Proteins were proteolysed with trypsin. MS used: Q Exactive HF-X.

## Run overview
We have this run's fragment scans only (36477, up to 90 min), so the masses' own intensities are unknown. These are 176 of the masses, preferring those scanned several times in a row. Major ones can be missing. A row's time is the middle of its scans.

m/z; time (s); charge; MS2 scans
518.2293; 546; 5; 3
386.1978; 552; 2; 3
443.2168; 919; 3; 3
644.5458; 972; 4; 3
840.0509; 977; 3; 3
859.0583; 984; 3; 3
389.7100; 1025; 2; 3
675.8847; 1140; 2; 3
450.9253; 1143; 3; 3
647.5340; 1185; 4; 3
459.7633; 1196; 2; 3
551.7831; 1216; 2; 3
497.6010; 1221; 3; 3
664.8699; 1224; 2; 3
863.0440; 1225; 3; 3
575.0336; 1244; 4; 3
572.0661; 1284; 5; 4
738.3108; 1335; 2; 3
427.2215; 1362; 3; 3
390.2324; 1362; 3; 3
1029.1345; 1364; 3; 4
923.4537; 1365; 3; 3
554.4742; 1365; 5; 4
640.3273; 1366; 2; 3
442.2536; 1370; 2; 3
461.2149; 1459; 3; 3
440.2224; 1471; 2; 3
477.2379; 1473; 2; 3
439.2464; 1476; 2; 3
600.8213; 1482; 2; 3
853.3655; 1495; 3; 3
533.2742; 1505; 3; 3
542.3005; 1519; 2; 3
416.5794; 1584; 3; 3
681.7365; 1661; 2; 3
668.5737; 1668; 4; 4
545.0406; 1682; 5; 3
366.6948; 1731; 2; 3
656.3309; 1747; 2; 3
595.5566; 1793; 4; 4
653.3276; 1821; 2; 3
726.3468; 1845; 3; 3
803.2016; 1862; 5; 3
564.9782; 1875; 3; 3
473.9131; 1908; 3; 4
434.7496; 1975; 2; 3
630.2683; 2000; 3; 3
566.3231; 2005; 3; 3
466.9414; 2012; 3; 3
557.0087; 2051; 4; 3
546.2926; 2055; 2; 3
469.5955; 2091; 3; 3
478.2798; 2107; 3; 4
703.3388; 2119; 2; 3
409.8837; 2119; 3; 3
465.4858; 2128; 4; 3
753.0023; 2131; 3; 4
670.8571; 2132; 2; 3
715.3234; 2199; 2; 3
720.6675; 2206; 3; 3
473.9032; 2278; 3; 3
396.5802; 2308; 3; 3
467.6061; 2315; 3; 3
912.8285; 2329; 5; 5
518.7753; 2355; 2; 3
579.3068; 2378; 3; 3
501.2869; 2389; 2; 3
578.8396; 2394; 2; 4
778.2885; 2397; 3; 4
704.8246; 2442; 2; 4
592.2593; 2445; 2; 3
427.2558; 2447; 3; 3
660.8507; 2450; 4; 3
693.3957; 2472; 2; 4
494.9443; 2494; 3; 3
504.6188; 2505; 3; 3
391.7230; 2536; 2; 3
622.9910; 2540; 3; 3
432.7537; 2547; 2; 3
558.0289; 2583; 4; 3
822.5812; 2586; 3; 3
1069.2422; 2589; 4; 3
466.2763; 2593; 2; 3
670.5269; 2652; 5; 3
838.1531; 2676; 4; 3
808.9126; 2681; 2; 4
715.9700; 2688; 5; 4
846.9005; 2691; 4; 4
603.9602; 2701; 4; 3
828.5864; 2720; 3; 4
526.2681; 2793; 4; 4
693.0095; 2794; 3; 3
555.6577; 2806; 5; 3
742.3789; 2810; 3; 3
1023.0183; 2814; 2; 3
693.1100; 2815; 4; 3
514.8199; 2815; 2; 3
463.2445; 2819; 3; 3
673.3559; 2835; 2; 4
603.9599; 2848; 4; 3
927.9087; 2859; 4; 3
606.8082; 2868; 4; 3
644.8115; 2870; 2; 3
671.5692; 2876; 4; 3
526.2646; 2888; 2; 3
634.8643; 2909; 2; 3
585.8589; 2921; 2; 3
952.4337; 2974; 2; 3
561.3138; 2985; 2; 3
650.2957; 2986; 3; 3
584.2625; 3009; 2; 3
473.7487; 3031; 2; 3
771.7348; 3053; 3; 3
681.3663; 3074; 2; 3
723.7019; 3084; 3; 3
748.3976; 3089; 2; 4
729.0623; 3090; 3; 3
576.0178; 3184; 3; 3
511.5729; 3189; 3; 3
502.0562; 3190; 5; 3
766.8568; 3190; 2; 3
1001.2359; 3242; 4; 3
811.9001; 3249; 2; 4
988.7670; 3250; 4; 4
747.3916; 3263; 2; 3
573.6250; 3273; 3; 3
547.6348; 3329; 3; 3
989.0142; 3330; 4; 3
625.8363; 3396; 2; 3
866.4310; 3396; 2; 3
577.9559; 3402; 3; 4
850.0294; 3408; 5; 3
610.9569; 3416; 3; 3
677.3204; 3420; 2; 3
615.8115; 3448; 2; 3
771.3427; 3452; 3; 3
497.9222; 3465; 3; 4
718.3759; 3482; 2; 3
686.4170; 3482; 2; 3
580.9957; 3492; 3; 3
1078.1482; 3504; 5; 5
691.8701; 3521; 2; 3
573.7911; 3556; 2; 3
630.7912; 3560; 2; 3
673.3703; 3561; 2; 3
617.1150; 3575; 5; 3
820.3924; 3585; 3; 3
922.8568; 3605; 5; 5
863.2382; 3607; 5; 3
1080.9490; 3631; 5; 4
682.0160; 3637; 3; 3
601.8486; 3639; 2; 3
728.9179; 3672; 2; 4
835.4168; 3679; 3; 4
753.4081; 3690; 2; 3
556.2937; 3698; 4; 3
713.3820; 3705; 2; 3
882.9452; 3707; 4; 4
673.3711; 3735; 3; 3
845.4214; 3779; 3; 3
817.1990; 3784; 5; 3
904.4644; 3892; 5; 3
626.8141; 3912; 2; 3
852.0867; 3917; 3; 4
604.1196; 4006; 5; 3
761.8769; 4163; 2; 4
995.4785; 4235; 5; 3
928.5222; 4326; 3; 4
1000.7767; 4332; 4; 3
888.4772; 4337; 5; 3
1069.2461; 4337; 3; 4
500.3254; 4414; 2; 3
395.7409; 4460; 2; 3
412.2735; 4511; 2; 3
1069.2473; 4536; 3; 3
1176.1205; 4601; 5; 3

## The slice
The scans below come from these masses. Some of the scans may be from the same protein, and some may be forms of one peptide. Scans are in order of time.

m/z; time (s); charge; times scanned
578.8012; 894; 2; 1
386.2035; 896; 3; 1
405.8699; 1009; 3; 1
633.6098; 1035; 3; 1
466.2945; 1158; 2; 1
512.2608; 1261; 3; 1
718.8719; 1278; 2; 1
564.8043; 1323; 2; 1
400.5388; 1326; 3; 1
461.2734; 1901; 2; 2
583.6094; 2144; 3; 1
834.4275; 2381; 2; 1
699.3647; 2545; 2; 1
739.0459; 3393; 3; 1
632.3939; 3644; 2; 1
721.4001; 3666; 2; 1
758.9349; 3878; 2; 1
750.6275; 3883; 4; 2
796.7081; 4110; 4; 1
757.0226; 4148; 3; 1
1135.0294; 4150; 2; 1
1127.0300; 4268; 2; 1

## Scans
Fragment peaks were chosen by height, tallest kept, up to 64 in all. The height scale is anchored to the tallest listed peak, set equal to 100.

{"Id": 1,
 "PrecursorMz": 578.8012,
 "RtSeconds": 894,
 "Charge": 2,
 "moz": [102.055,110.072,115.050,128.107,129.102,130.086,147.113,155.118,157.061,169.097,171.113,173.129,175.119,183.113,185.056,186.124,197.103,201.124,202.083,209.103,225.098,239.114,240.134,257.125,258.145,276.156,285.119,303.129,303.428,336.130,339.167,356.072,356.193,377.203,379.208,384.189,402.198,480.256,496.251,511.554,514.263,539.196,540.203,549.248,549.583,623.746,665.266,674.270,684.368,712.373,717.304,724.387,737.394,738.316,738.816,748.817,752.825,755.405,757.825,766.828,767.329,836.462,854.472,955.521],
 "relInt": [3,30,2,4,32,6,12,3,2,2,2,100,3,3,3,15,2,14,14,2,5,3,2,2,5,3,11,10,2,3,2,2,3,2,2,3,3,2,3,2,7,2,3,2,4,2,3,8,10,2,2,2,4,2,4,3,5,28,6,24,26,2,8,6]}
Suggested sequence: SNTVAGIHTEK (prob. 99%)
Assigned peaks:
102.055  E immonium
110.072  H immonium
129.102  y1-H2O
130.086  y1-NH3
147.113  y1
185.056  b2-NH3
202.083  b2
258.145  y2-H2O
276.156  y2
285.119  b3-H2O
303.129  b3
377.203  y3
379.208  internal AGIH
384.189  b4-H2O
402.198  b4
496.251  y4-H2O
514.263  y4
684.368  y6
737.394  y7-H2O
755.405  y7
836.462  y8-H2O
854.472  y8
955.521  y9

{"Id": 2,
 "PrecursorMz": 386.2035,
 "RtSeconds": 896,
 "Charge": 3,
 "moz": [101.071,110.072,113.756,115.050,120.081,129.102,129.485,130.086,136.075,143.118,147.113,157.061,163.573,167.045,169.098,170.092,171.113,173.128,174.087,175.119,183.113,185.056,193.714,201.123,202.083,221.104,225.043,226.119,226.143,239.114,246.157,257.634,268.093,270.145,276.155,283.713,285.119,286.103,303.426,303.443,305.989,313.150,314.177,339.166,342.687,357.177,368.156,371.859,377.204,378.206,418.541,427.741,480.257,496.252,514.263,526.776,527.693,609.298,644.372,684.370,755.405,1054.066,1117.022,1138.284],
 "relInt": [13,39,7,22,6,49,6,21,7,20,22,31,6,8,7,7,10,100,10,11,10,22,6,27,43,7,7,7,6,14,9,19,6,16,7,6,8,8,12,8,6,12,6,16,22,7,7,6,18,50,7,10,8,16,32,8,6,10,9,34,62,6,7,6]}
The same neutral mass as scan 1, in a different charge state and at about the same time. The peaks in common include that scan's b2, y1, y2, y3, y4, y6 and y7.
Suggested sequence: SNTVAGIHTEK (prob. 99%)
Assigned peaks:
110.072  H immonium
129.102  y1-H2O
130.086  y1-NH3
143.118  internal VA-CO
147.113  y1
171.113  internal VA
173.128  internal TV-CO
174.087  a2
183.113  internal TV-H2O
185.056  b2-NH3
201.123  internal TV
202.083  b2
221.104  internal HT-H2O
239.114  internal HT
257.634  y4^2
276.155  y2
285.119  b3-H2O
286.103  b3-NH3
314.177  y5^2
342.687  y6^2
368.156  internal HTE
377.204  y3
378.206  y7^2
427.741  y8^2
496.252  y4-H2O
514.263  y4
526.776  y10-NH3^2
684.370  y6
755.405  y7

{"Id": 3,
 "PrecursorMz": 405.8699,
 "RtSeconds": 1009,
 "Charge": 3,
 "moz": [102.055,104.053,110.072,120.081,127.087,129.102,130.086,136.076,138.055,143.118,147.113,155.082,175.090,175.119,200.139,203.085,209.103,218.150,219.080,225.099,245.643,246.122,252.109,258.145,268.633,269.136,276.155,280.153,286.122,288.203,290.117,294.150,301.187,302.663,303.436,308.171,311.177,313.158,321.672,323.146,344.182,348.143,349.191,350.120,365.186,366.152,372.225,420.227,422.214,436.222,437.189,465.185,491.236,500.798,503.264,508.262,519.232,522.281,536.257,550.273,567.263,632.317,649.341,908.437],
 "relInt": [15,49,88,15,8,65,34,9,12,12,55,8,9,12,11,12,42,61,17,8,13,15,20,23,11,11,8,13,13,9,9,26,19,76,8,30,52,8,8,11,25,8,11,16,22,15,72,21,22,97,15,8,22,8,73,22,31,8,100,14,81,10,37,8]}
Suggested sequence: VAHNNLMAM(ox)AK (prob. 75%); VAHNNLM(ox)AMAK (prob. 25%)
Too few site-determining ions to place the modification firmly.
Assigned peaks (top candidate):
104.053  M immonium
110.072  H immonium
129.102  y1-H2O
130.086  y1-NH3
143.118  a2
147.113  y1
175.090  internal MA-CO
200.139  y2-H2O
203.085  internal MA
209.103  internal AH
218.150  y2
219.080  internal AM(ox)
252.109  internal HN
268.633  b5^2
290.117  internal AM(ox)A
301.187  y3-CH4SO
308.171  b3
323.146  internal AHN
350.120  internal MAM(ox)
365.186  y3
366.152  internal HNN
372.225  y4-CH4SO
422.214  b4
436.222  y4
437.189  internal AHNN
503.264  y5-CH4SO
508.262  a5
519.232  b5-NH3
536.257  b5
567.263  y5
632.317  b6-NH3
649.341  b6
908.437  y8

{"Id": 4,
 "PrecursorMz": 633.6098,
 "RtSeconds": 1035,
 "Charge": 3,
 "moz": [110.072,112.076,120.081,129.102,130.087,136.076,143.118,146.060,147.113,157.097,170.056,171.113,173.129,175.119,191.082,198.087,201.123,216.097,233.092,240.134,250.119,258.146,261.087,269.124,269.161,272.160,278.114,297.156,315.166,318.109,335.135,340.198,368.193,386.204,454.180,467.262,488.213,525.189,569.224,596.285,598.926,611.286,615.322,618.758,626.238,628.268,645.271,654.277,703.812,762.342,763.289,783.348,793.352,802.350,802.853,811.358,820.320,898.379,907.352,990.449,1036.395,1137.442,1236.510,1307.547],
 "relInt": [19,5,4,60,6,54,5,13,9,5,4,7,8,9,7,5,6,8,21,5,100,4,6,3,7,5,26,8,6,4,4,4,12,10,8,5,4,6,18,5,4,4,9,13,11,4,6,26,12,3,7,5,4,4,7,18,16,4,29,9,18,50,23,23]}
Suggested sequence: NYGGTVAVTESGHTC(cys)QR (prob. 90%)
Assigned peaks:
110.072  H immonium
136.076  Y immonium
143.118  internal VA-CO
171.113  internal VA
173.129  internal TV-CO
175.119  y1
198.087  internal GGT-H2O
201.123  internal TV
216.097  internal GGT
240.134  internal GTV-H2O
250.119  a2
258.146  internal GTV
261.087  b2-NH3
272.160  internal TVA
278.114  b2
315.166  internal GGTV
318.109  b3-NH3
335.135  b3
454.180  y7^2
525.189  y3
569.224  y9^2
618.758  y10^2
626.238  y4
645.271  y11-H2O^2
654.277  y11^2
703.812  y12^2
802.350  y15-H2O^2
802.853  y15-H2O^2 isotope
811.358  y15^2
820.320  y6
907.352  y7
1036.395  y8
1137.442  y9
1236.510  y10
1307.547  y11

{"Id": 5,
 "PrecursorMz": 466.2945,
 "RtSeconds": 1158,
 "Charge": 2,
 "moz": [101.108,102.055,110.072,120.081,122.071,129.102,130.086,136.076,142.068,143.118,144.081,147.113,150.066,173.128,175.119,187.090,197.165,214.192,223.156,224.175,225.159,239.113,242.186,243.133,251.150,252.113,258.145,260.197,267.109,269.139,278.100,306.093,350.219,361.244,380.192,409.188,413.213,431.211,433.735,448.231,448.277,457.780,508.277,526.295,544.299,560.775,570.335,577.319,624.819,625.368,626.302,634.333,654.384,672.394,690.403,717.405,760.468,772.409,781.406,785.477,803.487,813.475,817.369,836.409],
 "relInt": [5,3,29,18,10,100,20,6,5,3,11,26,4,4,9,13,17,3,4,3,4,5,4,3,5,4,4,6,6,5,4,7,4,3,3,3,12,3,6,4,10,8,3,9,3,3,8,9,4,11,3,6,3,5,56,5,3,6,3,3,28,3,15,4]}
Suggested sequence: KILESTLK (prob. 99%)
Assigned peaks:
101.108  a1
102.055  E immonium
129.102  y1-H2O
130.086  y1-NH3
147.113  y1
214.192  a2
224.175  b2-H2O
225.159  b2-NH3
242.186  b2
260.197  y2
361.244  y3
431.211  internal LEST
448.277  y4
457.780  prec-NH3^2
577.319  y5
654.384  b6-H2O
672.394  b6
690.403  y6
785.477  b7
803.487  y7

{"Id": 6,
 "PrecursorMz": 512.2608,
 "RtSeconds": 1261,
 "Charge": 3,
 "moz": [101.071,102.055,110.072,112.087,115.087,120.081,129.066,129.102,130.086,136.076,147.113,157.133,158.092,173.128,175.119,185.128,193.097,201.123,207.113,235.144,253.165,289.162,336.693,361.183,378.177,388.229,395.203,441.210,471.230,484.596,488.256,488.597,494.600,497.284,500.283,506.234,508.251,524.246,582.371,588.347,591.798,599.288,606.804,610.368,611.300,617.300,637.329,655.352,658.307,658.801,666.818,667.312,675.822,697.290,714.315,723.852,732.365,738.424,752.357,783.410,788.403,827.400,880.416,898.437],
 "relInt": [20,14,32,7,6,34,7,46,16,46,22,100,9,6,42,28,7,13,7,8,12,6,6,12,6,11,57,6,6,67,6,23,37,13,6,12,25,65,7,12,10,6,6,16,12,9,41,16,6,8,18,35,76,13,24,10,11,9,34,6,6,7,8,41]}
Suggested sequence: ALERGQQDLEGYR (prob. 99%)
Assigned peaks:
101.071  Q immonium
102.055  E immonium
112.087  R-NH3 immonium
136.076  Y immonium
157.133  a2
158.092  y1-NH3
175.119  y1
185.128  b2
378.177  y3-NH3
395.203  y3
441.210  b8-NH3^2
471.230  internal ERGQ
506.234  y4-H2O
524.246  y4
611.300  y10^2
637.329  y5
655.352  b6
666.818  y11-H2O^2
667.312  y11-NH3^2
675.822  y11^2
723.852  y12-NH3^2
732.365  y12^2
752.357  y6
783.410  b7
880.416  y7
898.437  b8

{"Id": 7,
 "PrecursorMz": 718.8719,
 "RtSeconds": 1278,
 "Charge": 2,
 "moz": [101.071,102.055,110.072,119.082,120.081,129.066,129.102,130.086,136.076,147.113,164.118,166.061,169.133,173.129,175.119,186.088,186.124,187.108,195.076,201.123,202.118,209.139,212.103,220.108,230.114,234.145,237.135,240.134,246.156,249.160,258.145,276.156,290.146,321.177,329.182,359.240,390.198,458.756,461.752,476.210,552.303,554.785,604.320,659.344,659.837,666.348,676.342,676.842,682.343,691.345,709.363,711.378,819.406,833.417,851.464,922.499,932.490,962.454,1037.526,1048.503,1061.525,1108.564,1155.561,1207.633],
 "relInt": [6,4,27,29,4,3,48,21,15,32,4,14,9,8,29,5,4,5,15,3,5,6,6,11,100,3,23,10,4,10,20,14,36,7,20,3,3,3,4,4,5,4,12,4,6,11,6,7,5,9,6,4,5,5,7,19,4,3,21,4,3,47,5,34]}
Suggested sequence: TQVADAK(cam)NYIEK (prob. 90%)
Assigned peaks:
101.071  Q immonium
102.055  E immonium
129.102  y1-H2O
130.086  y1-NH3
136.076  Y immonium
147.113  y1
202.118  a2
212.103  b2-H2O
230.114  b2
258.145  y2-H2O
276.156  y2
329.182  b3
461.752  y7^2
552.303  y4
554.785  y9^2
604.320  y10^2
659.344  y11-H2O^2
659.837  y11-NH3^2
666.348  y5
851.464  y6
922.499  y7
1037.526  y8
1048.503  b9
1108.564  y9
1207.633  y10

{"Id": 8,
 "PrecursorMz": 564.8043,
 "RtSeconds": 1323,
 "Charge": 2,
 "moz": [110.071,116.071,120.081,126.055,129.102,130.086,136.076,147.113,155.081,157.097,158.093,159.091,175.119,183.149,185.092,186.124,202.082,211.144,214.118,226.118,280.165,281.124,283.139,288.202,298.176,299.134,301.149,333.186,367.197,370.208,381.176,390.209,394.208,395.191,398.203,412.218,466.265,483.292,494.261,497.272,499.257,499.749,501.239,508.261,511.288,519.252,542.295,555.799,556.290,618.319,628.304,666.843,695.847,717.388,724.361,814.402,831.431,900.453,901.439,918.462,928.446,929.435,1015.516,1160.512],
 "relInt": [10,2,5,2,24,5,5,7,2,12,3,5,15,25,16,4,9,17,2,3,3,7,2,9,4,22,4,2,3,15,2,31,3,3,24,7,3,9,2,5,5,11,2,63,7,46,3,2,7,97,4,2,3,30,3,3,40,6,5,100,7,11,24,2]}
Suggested sequence: LPSNVVEGSAR (prob. 99%)
Assigned peaks:
157.097  internal PS-CO
158.093  y1-NH3
175.119  y1
183.149  a2
185.092  internal PS
186.124  internal NV-CO
202.082  internal SN
211.144  b2
214.118  internal NV
280.165  b3-H2O
281.124  internal PSN-H2O
298.176  b3
299.134  internal PSN
301.149  y6-NH3^2
333.186  y3
390.209  y4
394.208  b4-H2O
395.191  b4-NH3
398.203  internal PSNV
412.218  b4
483.292  a5
494.261  b5-NH3
497.272  internal PSNVV
499.257  y10-H2O^2
499.749  y10-NH3^2
501.239  y5-H2O
508.261  y10^2
511.288  b5
519.252  y5
555.799  prec-H2O^2
556.290  prec-NH3^2
618.319  y6
717.388  y7
814.402  y8-NH3
831.431  y8
900.453  y9-H2O
901.439  y9-NH3
918.462  y9
1015.516  y10

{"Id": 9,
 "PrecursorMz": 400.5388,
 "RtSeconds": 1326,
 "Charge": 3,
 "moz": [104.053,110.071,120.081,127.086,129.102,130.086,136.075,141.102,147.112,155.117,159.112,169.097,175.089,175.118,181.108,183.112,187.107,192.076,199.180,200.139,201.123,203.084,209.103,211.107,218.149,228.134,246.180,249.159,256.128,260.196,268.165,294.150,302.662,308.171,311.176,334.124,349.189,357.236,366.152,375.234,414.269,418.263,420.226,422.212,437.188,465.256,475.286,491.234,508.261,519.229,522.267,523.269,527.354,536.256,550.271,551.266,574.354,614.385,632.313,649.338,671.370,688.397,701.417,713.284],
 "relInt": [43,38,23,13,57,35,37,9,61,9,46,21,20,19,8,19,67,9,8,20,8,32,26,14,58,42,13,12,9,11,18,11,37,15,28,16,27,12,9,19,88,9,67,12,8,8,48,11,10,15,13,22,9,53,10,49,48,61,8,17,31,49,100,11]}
Suggested sequence: VAHNNLMAMAK (prob. 99%)
Assigned peaks:
104.053  M immonium
110.071  H immonium
129.102  y1-H2O
130.086  y1-NH3
147.112  y1
200.139  y2-H2O
201.123  y2-NH3
218.149  y2
308.171  b3
334.124  internal MAM
349.189  y3
366.152  internal HNN
420.226  y4
422.212  b4
437.188  internal AHNN
508.261  a5
519.229  b5-NH3
536.256  b5
551.266  y5
632.313  b6-NH3
649.338  b6

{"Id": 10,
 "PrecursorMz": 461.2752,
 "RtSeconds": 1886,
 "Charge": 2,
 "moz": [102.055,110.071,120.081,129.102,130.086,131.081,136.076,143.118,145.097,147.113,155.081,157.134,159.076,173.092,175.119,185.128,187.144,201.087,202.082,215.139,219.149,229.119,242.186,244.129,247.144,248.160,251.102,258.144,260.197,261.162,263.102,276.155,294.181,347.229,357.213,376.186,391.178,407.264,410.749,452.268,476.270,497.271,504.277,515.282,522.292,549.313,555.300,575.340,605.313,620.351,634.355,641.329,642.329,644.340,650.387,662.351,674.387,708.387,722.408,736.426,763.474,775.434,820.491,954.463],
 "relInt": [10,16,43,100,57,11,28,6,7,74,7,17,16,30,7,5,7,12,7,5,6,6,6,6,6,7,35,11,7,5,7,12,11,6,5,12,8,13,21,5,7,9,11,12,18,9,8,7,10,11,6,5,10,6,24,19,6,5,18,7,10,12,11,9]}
Suggested sequence: TGLKDFLK (prob. 99%)
Assigned peaks:
120.081  F immonium
129.102  y1-H2O
130.086  y1-NH3
131.081  a2
147.113  y1
159.076  b2
242.186  y2-H2O
244.129  internal KD
258.144  b5^2
260.197  y2
261.162  internal FL
263.102  internal DF
357.213  internal LKD
376.186  internal DFL
407.264  y3
410.749  y7^2
452.268  prec-H2O^2
497.271  b5-H2O
504.277  y4-H2O
515.282  b5
522.292  y4
634.355  a6
644.340  b6-H2O
650.387  y5
662.351  b6
763.474  y6
775.434  b7
820.491  y7

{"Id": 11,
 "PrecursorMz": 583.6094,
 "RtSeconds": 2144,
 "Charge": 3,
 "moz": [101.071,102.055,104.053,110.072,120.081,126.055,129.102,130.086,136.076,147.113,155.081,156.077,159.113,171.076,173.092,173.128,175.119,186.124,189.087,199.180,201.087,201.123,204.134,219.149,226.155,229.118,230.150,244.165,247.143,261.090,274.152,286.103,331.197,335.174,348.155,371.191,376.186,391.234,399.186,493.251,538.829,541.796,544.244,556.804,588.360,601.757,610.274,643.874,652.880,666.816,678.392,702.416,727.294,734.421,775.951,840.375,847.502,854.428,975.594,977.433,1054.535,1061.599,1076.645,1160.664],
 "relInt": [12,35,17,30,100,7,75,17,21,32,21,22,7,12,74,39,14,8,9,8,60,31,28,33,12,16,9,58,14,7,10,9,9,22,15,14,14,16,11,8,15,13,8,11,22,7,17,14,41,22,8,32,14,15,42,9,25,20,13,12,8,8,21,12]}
Suggested sequence: ESSLLNQHIC(cys)AVMGK (prob. 85%)
Assigned peaks:
101.071  Q immonium
102.055  a1
104.053  M immonium
110.072  H immonium
129.102  y1-H2O
130.086  y1-NH3
147.113  y1
186.124  y2-H2O
189.087  a2
204.134  y2
286.103  b3-H2O
335.174  y3
399.186  b4-H2O
493.251  internal LNQH
601.757  y10-NH3^2
610.274  y10^2
666.816  y11^2
727.294  y6
840.375  y7
977.433  y8

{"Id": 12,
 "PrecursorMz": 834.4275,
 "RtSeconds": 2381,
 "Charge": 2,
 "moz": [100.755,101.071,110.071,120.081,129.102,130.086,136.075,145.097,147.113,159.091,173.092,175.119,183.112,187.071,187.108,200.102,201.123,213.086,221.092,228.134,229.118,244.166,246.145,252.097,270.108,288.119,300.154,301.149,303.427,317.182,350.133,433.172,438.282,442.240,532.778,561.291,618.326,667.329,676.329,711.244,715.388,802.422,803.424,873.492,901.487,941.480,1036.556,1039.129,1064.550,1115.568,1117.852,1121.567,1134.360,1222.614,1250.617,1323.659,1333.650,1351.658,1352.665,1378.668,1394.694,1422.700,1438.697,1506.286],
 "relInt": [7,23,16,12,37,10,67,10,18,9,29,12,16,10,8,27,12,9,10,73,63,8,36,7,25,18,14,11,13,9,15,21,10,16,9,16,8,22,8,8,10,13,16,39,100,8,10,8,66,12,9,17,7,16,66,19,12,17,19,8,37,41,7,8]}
Suggested sequence: RPAINYSVYGETAQV (prob. 99%)
Assigned peaks:
101.071  Q immonium
136.075  Y immonium
145.097  internal TA-CO
173.092  internal TA
187.071  internal GE
187.108  internal SV
200.102  internal AQ
221.092  internal YG
228.134  y2-H2O
229.118  y2-NH3
246.145  y2
270.108  internal GET-H2O
288.119  internal GET
300.154  y3-NH3
301.149  internal TAQ
317.182  y3
350.133  internal YGE
438.282  b4
442.240  b8-H2O^2
532.778  b9^2
561.291  b10^2
667.329  b12-H2O^2
676.329  b12^2
715.388  b6
802.422  b7
873.492  a8
901.487  b8
1036.556  a9
1064.550  b9
1121.567  b10
1222.614  a11
1250.617  b11
1333.650  b12-H2O
1351.658  b12
1352.665  b12 isotope
1422.700  b13

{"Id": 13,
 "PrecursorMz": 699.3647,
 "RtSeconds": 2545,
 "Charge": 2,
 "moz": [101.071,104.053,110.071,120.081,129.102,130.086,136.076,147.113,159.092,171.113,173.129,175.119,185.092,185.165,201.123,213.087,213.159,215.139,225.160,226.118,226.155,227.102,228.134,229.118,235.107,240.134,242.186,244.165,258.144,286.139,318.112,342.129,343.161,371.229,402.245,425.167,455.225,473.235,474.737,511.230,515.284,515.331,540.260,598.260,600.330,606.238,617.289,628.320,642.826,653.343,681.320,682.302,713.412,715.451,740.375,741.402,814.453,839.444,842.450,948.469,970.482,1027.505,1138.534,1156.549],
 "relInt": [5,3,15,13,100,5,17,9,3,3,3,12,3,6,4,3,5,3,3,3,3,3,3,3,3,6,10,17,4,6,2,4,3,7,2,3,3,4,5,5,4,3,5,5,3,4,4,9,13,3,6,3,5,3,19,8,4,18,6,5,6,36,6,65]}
Suggested sequence: LKEGMVSIMSFR (prob. 99%)
Assigned peaks:
104.053  M immonium
120.081  F immonium
175.119  y1
225.160  b2-NH3
242.186  b2
318.112  internal EGM
371.229  b3
540.260  y4
642.826  y11^2
653.343  y5
740.375  y6
839.444  y7
970.482  y8
1027.505  y9
1138.534  y10-H2O
1156.549  y10

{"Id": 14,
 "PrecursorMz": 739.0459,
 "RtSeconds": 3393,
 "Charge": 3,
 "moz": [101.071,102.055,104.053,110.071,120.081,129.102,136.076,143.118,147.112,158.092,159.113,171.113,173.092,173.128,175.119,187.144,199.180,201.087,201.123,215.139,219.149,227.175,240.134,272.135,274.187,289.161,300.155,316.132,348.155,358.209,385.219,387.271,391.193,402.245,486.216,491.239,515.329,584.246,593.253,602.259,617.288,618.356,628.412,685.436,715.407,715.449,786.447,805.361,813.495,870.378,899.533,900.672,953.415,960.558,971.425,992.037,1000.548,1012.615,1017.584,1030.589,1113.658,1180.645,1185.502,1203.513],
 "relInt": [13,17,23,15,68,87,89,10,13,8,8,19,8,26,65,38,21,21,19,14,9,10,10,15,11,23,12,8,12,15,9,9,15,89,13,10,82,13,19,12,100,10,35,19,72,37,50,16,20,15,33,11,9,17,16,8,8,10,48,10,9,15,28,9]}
Suggested sequence: LPQGC(cam)GEQTMTLLAPTLAASR (prob. 90%)
Assigned peaks:
101.071  Q immonium
102.055  E immonium
104.053  M immonium
158.092  y1-NH3
175.119  y1
358.209  y7^2
618.356  y6
715.407  y7
786.447  y8
870.378  b8
899.533  y9
953.415  b9-H2O
971.425  b9
1012.615  y10
1113.658  y11
1185.502  b11-H2O
1203.513  b11

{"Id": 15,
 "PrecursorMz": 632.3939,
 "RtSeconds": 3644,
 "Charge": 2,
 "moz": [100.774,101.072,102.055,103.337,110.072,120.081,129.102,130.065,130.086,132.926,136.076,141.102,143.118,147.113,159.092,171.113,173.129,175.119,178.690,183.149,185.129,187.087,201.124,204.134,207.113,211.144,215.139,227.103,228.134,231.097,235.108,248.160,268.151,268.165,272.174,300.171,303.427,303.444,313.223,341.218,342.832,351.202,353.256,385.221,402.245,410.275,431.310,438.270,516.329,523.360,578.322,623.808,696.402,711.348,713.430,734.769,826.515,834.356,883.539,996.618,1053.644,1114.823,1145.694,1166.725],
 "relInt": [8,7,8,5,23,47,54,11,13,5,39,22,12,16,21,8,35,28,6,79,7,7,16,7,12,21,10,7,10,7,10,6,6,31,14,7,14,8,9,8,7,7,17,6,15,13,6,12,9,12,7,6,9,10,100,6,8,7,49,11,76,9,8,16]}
Suggested sequence: PIGLGIPTINLR (prob. 99%)
Assigned peaks:
143.118  internal IG-CO
171.113  internal IG
175.119  y1
183.149  a2
211.144  b2
215.139  internal TI
228.134  internal IN
268.165  b3
341.218  internal INL
385.221  y3-NH3
402.245  y3
410.275  a5
438.270  b5
696.402  y6-NH3
713.430  y6
826.515  y7
883.539  y8
996.618  y9
1053.644  y10
1166.725  y11

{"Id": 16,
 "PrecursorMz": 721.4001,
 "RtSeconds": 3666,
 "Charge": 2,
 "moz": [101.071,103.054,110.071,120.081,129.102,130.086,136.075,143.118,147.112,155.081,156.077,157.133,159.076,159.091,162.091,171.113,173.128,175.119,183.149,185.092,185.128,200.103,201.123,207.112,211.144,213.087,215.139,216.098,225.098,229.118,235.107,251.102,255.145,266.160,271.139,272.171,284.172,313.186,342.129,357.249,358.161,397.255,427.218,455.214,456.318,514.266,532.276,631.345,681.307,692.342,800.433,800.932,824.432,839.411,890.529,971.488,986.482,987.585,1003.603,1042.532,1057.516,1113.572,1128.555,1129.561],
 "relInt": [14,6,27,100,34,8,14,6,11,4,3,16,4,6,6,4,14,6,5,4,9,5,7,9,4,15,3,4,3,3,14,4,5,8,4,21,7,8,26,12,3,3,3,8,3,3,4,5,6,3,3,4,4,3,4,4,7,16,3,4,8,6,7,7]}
Suggested sequence: PDELPFSTVVPLK (prob. 99%)
Assigned peaks:
120.081  F immonium
129.102  y1-H2O
130.086  y1-NH3
147.112  y1
185.092  a2
213.087  b2
342.129  b3
357.249  y3
358.161  internal DEL
427.218  a4
455.214  b4
456.318  y4
532.276  internal PFSTV
631.345  internal PFSTVV
890.529  y8
986.482  b9
987.585  y9

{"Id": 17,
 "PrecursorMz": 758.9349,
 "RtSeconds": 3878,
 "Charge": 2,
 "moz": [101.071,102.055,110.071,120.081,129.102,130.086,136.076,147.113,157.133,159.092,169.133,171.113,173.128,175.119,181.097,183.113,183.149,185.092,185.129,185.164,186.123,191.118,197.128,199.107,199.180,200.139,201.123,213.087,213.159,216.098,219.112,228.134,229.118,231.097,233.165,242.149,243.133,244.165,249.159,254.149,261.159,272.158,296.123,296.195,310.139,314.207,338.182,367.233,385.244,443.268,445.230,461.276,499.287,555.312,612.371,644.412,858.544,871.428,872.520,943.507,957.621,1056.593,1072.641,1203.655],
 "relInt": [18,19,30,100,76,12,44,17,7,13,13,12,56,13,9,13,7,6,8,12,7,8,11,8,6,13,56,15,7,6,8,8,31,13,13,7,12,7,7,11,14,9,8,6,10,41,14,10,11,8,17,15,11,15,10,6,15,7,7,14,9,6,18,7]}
Suggested sequence: SILFLGKVVDPTEV (prob. 99%)
Assigned peaks:
102.055  E immonium
120.081  F immonium
171.113  internal LG
173.128  a2
181.097  internal PT-H2O
183.113  b2-H2O
185.092  internal DP-CO
186.123  internal GK
199.107  internal PT
201.123  b2
213.087  internal DP
229.118  y2-H2O
231.097  internal TE
233.165  internal LF-CO
261.159  internal LF
296.195  b3-H2O
314.207  b3
443.268  b4-H2O
445.230  y4
461.276  b4
858.544  b8
943.507  y9
957.621  b9
1056.593  y10
1072.641  b10
1203.655  y11

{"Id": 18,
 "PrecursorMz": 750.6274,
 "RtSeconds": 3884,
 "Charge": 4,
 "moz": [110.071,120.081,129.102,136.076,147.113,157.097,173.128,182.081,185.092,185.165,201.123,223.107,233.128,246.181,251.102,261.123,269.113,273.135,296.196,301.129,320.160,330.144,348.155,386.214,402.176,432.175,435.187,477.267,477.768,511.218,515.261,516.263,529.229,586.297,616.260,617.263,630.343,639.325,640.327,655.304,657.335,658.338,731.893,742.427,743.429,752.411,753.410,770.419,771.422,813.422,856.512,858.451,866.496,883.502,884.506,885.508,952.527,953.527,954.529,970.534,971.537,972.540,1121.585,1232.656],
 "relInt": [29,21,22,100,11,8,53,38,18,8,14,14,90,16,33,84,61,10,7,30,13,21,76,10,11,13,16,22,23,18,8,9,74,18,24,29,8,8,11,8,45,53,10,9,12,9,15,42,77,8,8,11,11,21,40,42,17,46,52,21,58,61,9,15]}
Suggested sequence: SIPTVNENLENYYLEVNELEKFDVK (prob. 90%)
Assigned peaks:
120.081  F immonium
129.102  y1-H2O
136.076  Y immonium
147.113  y1
173.128  a2
201.123  b2
246.181  y2
731.893  y12^2
813.422  y13^2
1121.585  y9

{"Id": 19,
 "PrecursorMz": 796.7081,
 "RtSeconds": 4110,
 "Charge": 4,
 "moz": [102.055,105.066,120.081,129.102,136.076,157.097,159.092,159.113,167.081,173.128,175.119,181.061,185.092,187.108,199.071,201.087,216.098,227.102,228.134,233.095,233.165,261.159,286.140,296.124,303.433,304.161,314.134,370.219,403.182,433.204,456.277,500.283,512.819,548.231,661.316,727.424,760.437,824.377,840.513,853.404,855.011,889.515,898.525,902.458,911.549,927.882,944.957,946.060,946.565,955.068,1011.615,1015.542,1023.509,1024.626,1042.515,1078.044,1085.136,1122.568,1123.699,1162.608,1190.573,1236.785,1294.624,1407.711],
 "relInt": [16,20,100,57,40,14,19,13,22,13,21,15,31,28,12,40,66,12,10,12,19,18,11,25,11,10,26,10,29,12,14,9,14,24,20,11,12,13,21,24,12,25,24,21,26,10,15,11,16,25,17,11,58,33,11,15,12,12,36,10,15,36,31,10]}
Suggested sequence: VNRPFLIAIVLKDTQSIIFLGKVTNPSEA (prob. 99%)
Assigned peaks:
102.055  E immonium
120.081  F immonium
157.097  internal PS-CO
167.081  internal PS-H2O
185.092  internal PS
201.087  y2-H2O
216.098  internal QS
233.165  internal FL-CO
261.159  internal FL
296.124  internal PSE-H2O
314.134  internal PSE
370.219  b3
403.182  y4
456.277  b8^2
512.819  b9^2
727.424  b6
840.513  b7
855.011  b15^2
889.515  b16-H2O^2
898.525  b16^2
902.458  y9
911.549  b8
927.882  b25^3
946.060  b17-H2O^2
946.565  b17-H2O^2 isotope
955.068  b17^2
1011.615  b18^2
1015.542  y10
1024.626  b9
1085.136  b19^2
1123.699  b10
1162.608  y11
1236.785  b11
Another precursor seems to contribute: SVLGDVGITEVFSDR/2 at m/z 797.41, with y1 175.119, b2 187.108, y7 853.404, y9 1023.509, y12 1294.624, y13 1407.711

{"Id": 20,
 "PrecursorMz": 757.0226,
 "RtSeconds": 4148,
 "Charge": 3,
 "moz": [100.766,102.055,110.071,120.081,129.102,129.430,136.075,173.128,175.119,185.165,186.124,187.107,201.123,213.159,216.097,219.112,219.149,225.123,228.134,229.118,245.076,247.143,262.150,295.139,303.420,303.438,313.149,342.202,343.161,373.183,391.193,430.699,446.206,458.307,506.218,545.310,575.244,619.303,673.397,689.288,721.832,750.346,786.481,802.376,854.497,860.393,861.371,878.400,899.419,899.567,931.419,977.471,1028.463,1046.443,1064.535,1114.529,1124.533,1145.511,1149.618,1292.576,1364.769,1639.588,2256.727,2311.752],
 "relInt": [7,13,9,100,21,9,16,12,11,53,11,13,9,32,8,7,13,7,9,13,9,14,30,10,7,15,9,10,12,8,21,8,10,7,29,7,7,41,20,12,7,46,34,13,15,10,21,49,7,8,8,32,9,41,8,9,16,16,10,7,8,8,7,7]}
Suggested sequence: LQGM(ox)ENLEDVFVQMLDESR (prob. 99%)
Assigned peaks:
102.055  E immonium
120.081  F immonium
175.119  y1
201.123  internal LD-CO
219.149  internal VF-CO
225.123  b2-NH3
228.134  internal NL
229.118  internal LD
245.076  internal ED
247.143  internal VF
262.150  y2
373.183  y3-H2O
391.193  y3
430.699  y7-H2O^2
446.206  b4
506.218  y4
575.244  b5
619.303  y5
689.288  b6
750.346  y6
802.376  b7
860.393  y7-H2O
861.371  y7-NH3
878.400  y7
931.419  b8
977.471  y8
1046.443  b9
1124.533  y9
1145.511  b10
1292.576  b11

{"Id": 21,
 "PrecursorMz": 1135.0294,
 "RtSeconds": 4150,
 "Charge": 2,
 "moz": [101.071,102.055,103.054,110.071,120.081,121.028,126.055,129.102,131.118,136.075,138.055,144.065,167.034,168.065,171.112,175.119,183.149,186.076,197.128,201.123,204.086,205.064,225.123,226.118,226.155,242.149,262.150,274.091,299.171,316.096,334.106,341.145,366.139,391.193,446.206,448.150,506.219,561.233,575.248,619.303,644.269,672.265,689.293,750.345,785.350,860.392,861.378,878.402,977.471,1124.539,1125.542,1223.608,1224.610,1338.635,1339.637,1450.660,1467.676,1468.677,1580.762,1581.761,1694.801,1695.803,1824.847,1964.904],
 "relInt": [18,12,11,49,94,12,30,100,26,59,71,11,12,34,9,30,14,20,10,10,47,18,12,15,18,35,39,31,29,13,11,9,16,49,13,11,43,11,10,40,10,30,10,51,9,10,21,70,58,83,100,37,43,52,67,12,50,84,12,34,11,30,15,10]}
Same neutral mass as scan 20, at another charge and at about the same time. Shared peaks include scan 20's y2, y3, y4, y5, y6, y7, y8 and y9.
Suggested sequence: LQGM(ox)ENLEDVFVQMLDESR (prob. 99%)
Assigned peaks:
101.071  Q immonium
102.055  E immonium
120.081  F immonium
175.119  y1
205.064  internal GM(ox)
225.123  b2-NH3
242.149  b2
262.150  y2
299.171  b3
316.096  internal GM(ox)E-H2O
334.106  internal GM(ox)E
391.193  y3
446.206  b4
448.150  internal GM(ox)EN
506.219  y4
575.248  b5
619.303  y5
672.265  b6-NH3
689.293  b6
750.345  y6
785.350  b7-NH3
860.392  y7-H2O
861.378  y7-NH3
878.402  y7
977.471  y8
1124.539  y9
1125.542  y9 isotope
1223.608  y10
1224.610  y10 isotope
1338.635  y11
1339.637  y11 isotope
1450.660  y12-NH3
1467.676  y12
1468.677  y12 isotope
1580.762  y13
1694.801  y14

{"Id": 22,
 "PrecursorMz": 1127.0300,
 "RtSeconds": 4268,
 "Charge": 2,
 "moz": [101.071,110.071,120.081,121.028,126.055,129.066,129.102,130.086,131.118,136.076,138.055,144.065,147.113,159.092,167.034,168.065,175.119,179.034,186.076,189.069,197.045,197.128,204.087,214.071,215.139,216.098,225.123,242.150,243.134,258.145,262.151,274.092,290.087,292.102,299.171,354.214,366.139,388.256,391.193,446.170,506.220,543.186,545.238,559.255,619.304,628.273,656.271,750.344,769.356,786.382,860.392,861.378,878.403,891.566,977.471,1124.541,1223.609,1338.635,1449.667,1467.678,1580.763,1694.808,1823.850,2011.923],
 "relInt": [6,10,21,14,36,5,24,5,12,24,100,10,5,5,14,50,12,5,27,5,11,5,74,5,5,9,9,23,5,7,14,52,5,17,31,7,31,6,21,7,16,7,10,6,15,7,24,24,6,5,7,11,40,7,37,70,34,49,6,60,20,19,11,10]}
Relative to scan 21, the neutral mass is about 16.00 Da lighter. Shared peaks include that scan's y7, y8, y9, y10, y11, y12, y13 and y14. Moved by the same mass: that scan's b5 to 559.255.
Suggested sequence: LQGMENLEDVFVQMLDESR (prob. 99%)
Assigned peaks:
101.071  Q immonium
120.081  F immonium
175.119  y1
189.069  internal GM
215.139  internal LE-CO
225.123  b2-NH3
242.150  b2
243.134  internal LE
262.151  y2
299.171  b3
391.193  y3
446.170  internal QGME
506.220  y4
559.255  b5
619.304  y5
656.271  b6-NH3
750.344  y6
769.356  b7-NH3
786.382  b7
860.392  y7-H2O
861.378  y7-NH3
878.403  y7
977.471  y8
1124.541  y9
1223.609  y10
1338.635  y11
1449.667  y12-H2O
1467.678  y12
1580.763  y13
1694.808  y14
1823.850  y15
2011.923  y17

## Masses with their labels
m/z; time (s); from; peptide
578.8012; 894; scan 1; SNTVAGIHTEK
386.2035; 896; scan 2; SNTVAGIHTEK
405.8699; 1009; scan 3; VAHNNLMAM(ox)AK (site uncertain)
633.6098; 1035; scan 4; NYGGTVAVTESGHTC(cys)QR
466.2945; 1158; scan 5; KILESTLK
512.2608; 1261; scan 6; ALERGQQDLEGYR
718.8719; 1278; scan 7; TQVADAK(cam)NYIEK
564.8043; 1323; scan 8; LPSNVVEGSAR
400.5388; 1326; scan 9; VAHNNLMAMAK
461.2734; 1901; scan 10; TGLKDFLK
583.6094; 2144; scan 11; ESSLLNQHIC(cys)AVMGK
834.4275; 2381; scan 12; RPAINYSVYGETAQV
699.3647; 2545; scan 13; LKEGMVSIMSFR
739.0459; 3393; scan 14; LPQGC(cam)GEQTMTLLAPTLAASR
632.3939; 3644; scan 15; PIGLGIPTINLR
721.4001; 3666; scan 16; PDELPFSTVVPLK
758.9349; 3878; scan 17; SILFLGKVVDPTEV
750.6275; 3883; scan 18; SIPTVNENLENYYLEVNELEKFDVK
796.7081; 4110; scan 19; VNRPFLIAIVLKDTQSIIFLGKVTNPSEA
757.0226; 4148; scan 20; LQGM(ox)ENLEDVFVQMLDESR
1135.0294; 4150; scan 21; LQGM(ox)ENLEDVFVQMLDESR
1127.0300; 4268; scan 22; LQGMENLEDVFVQMLDESR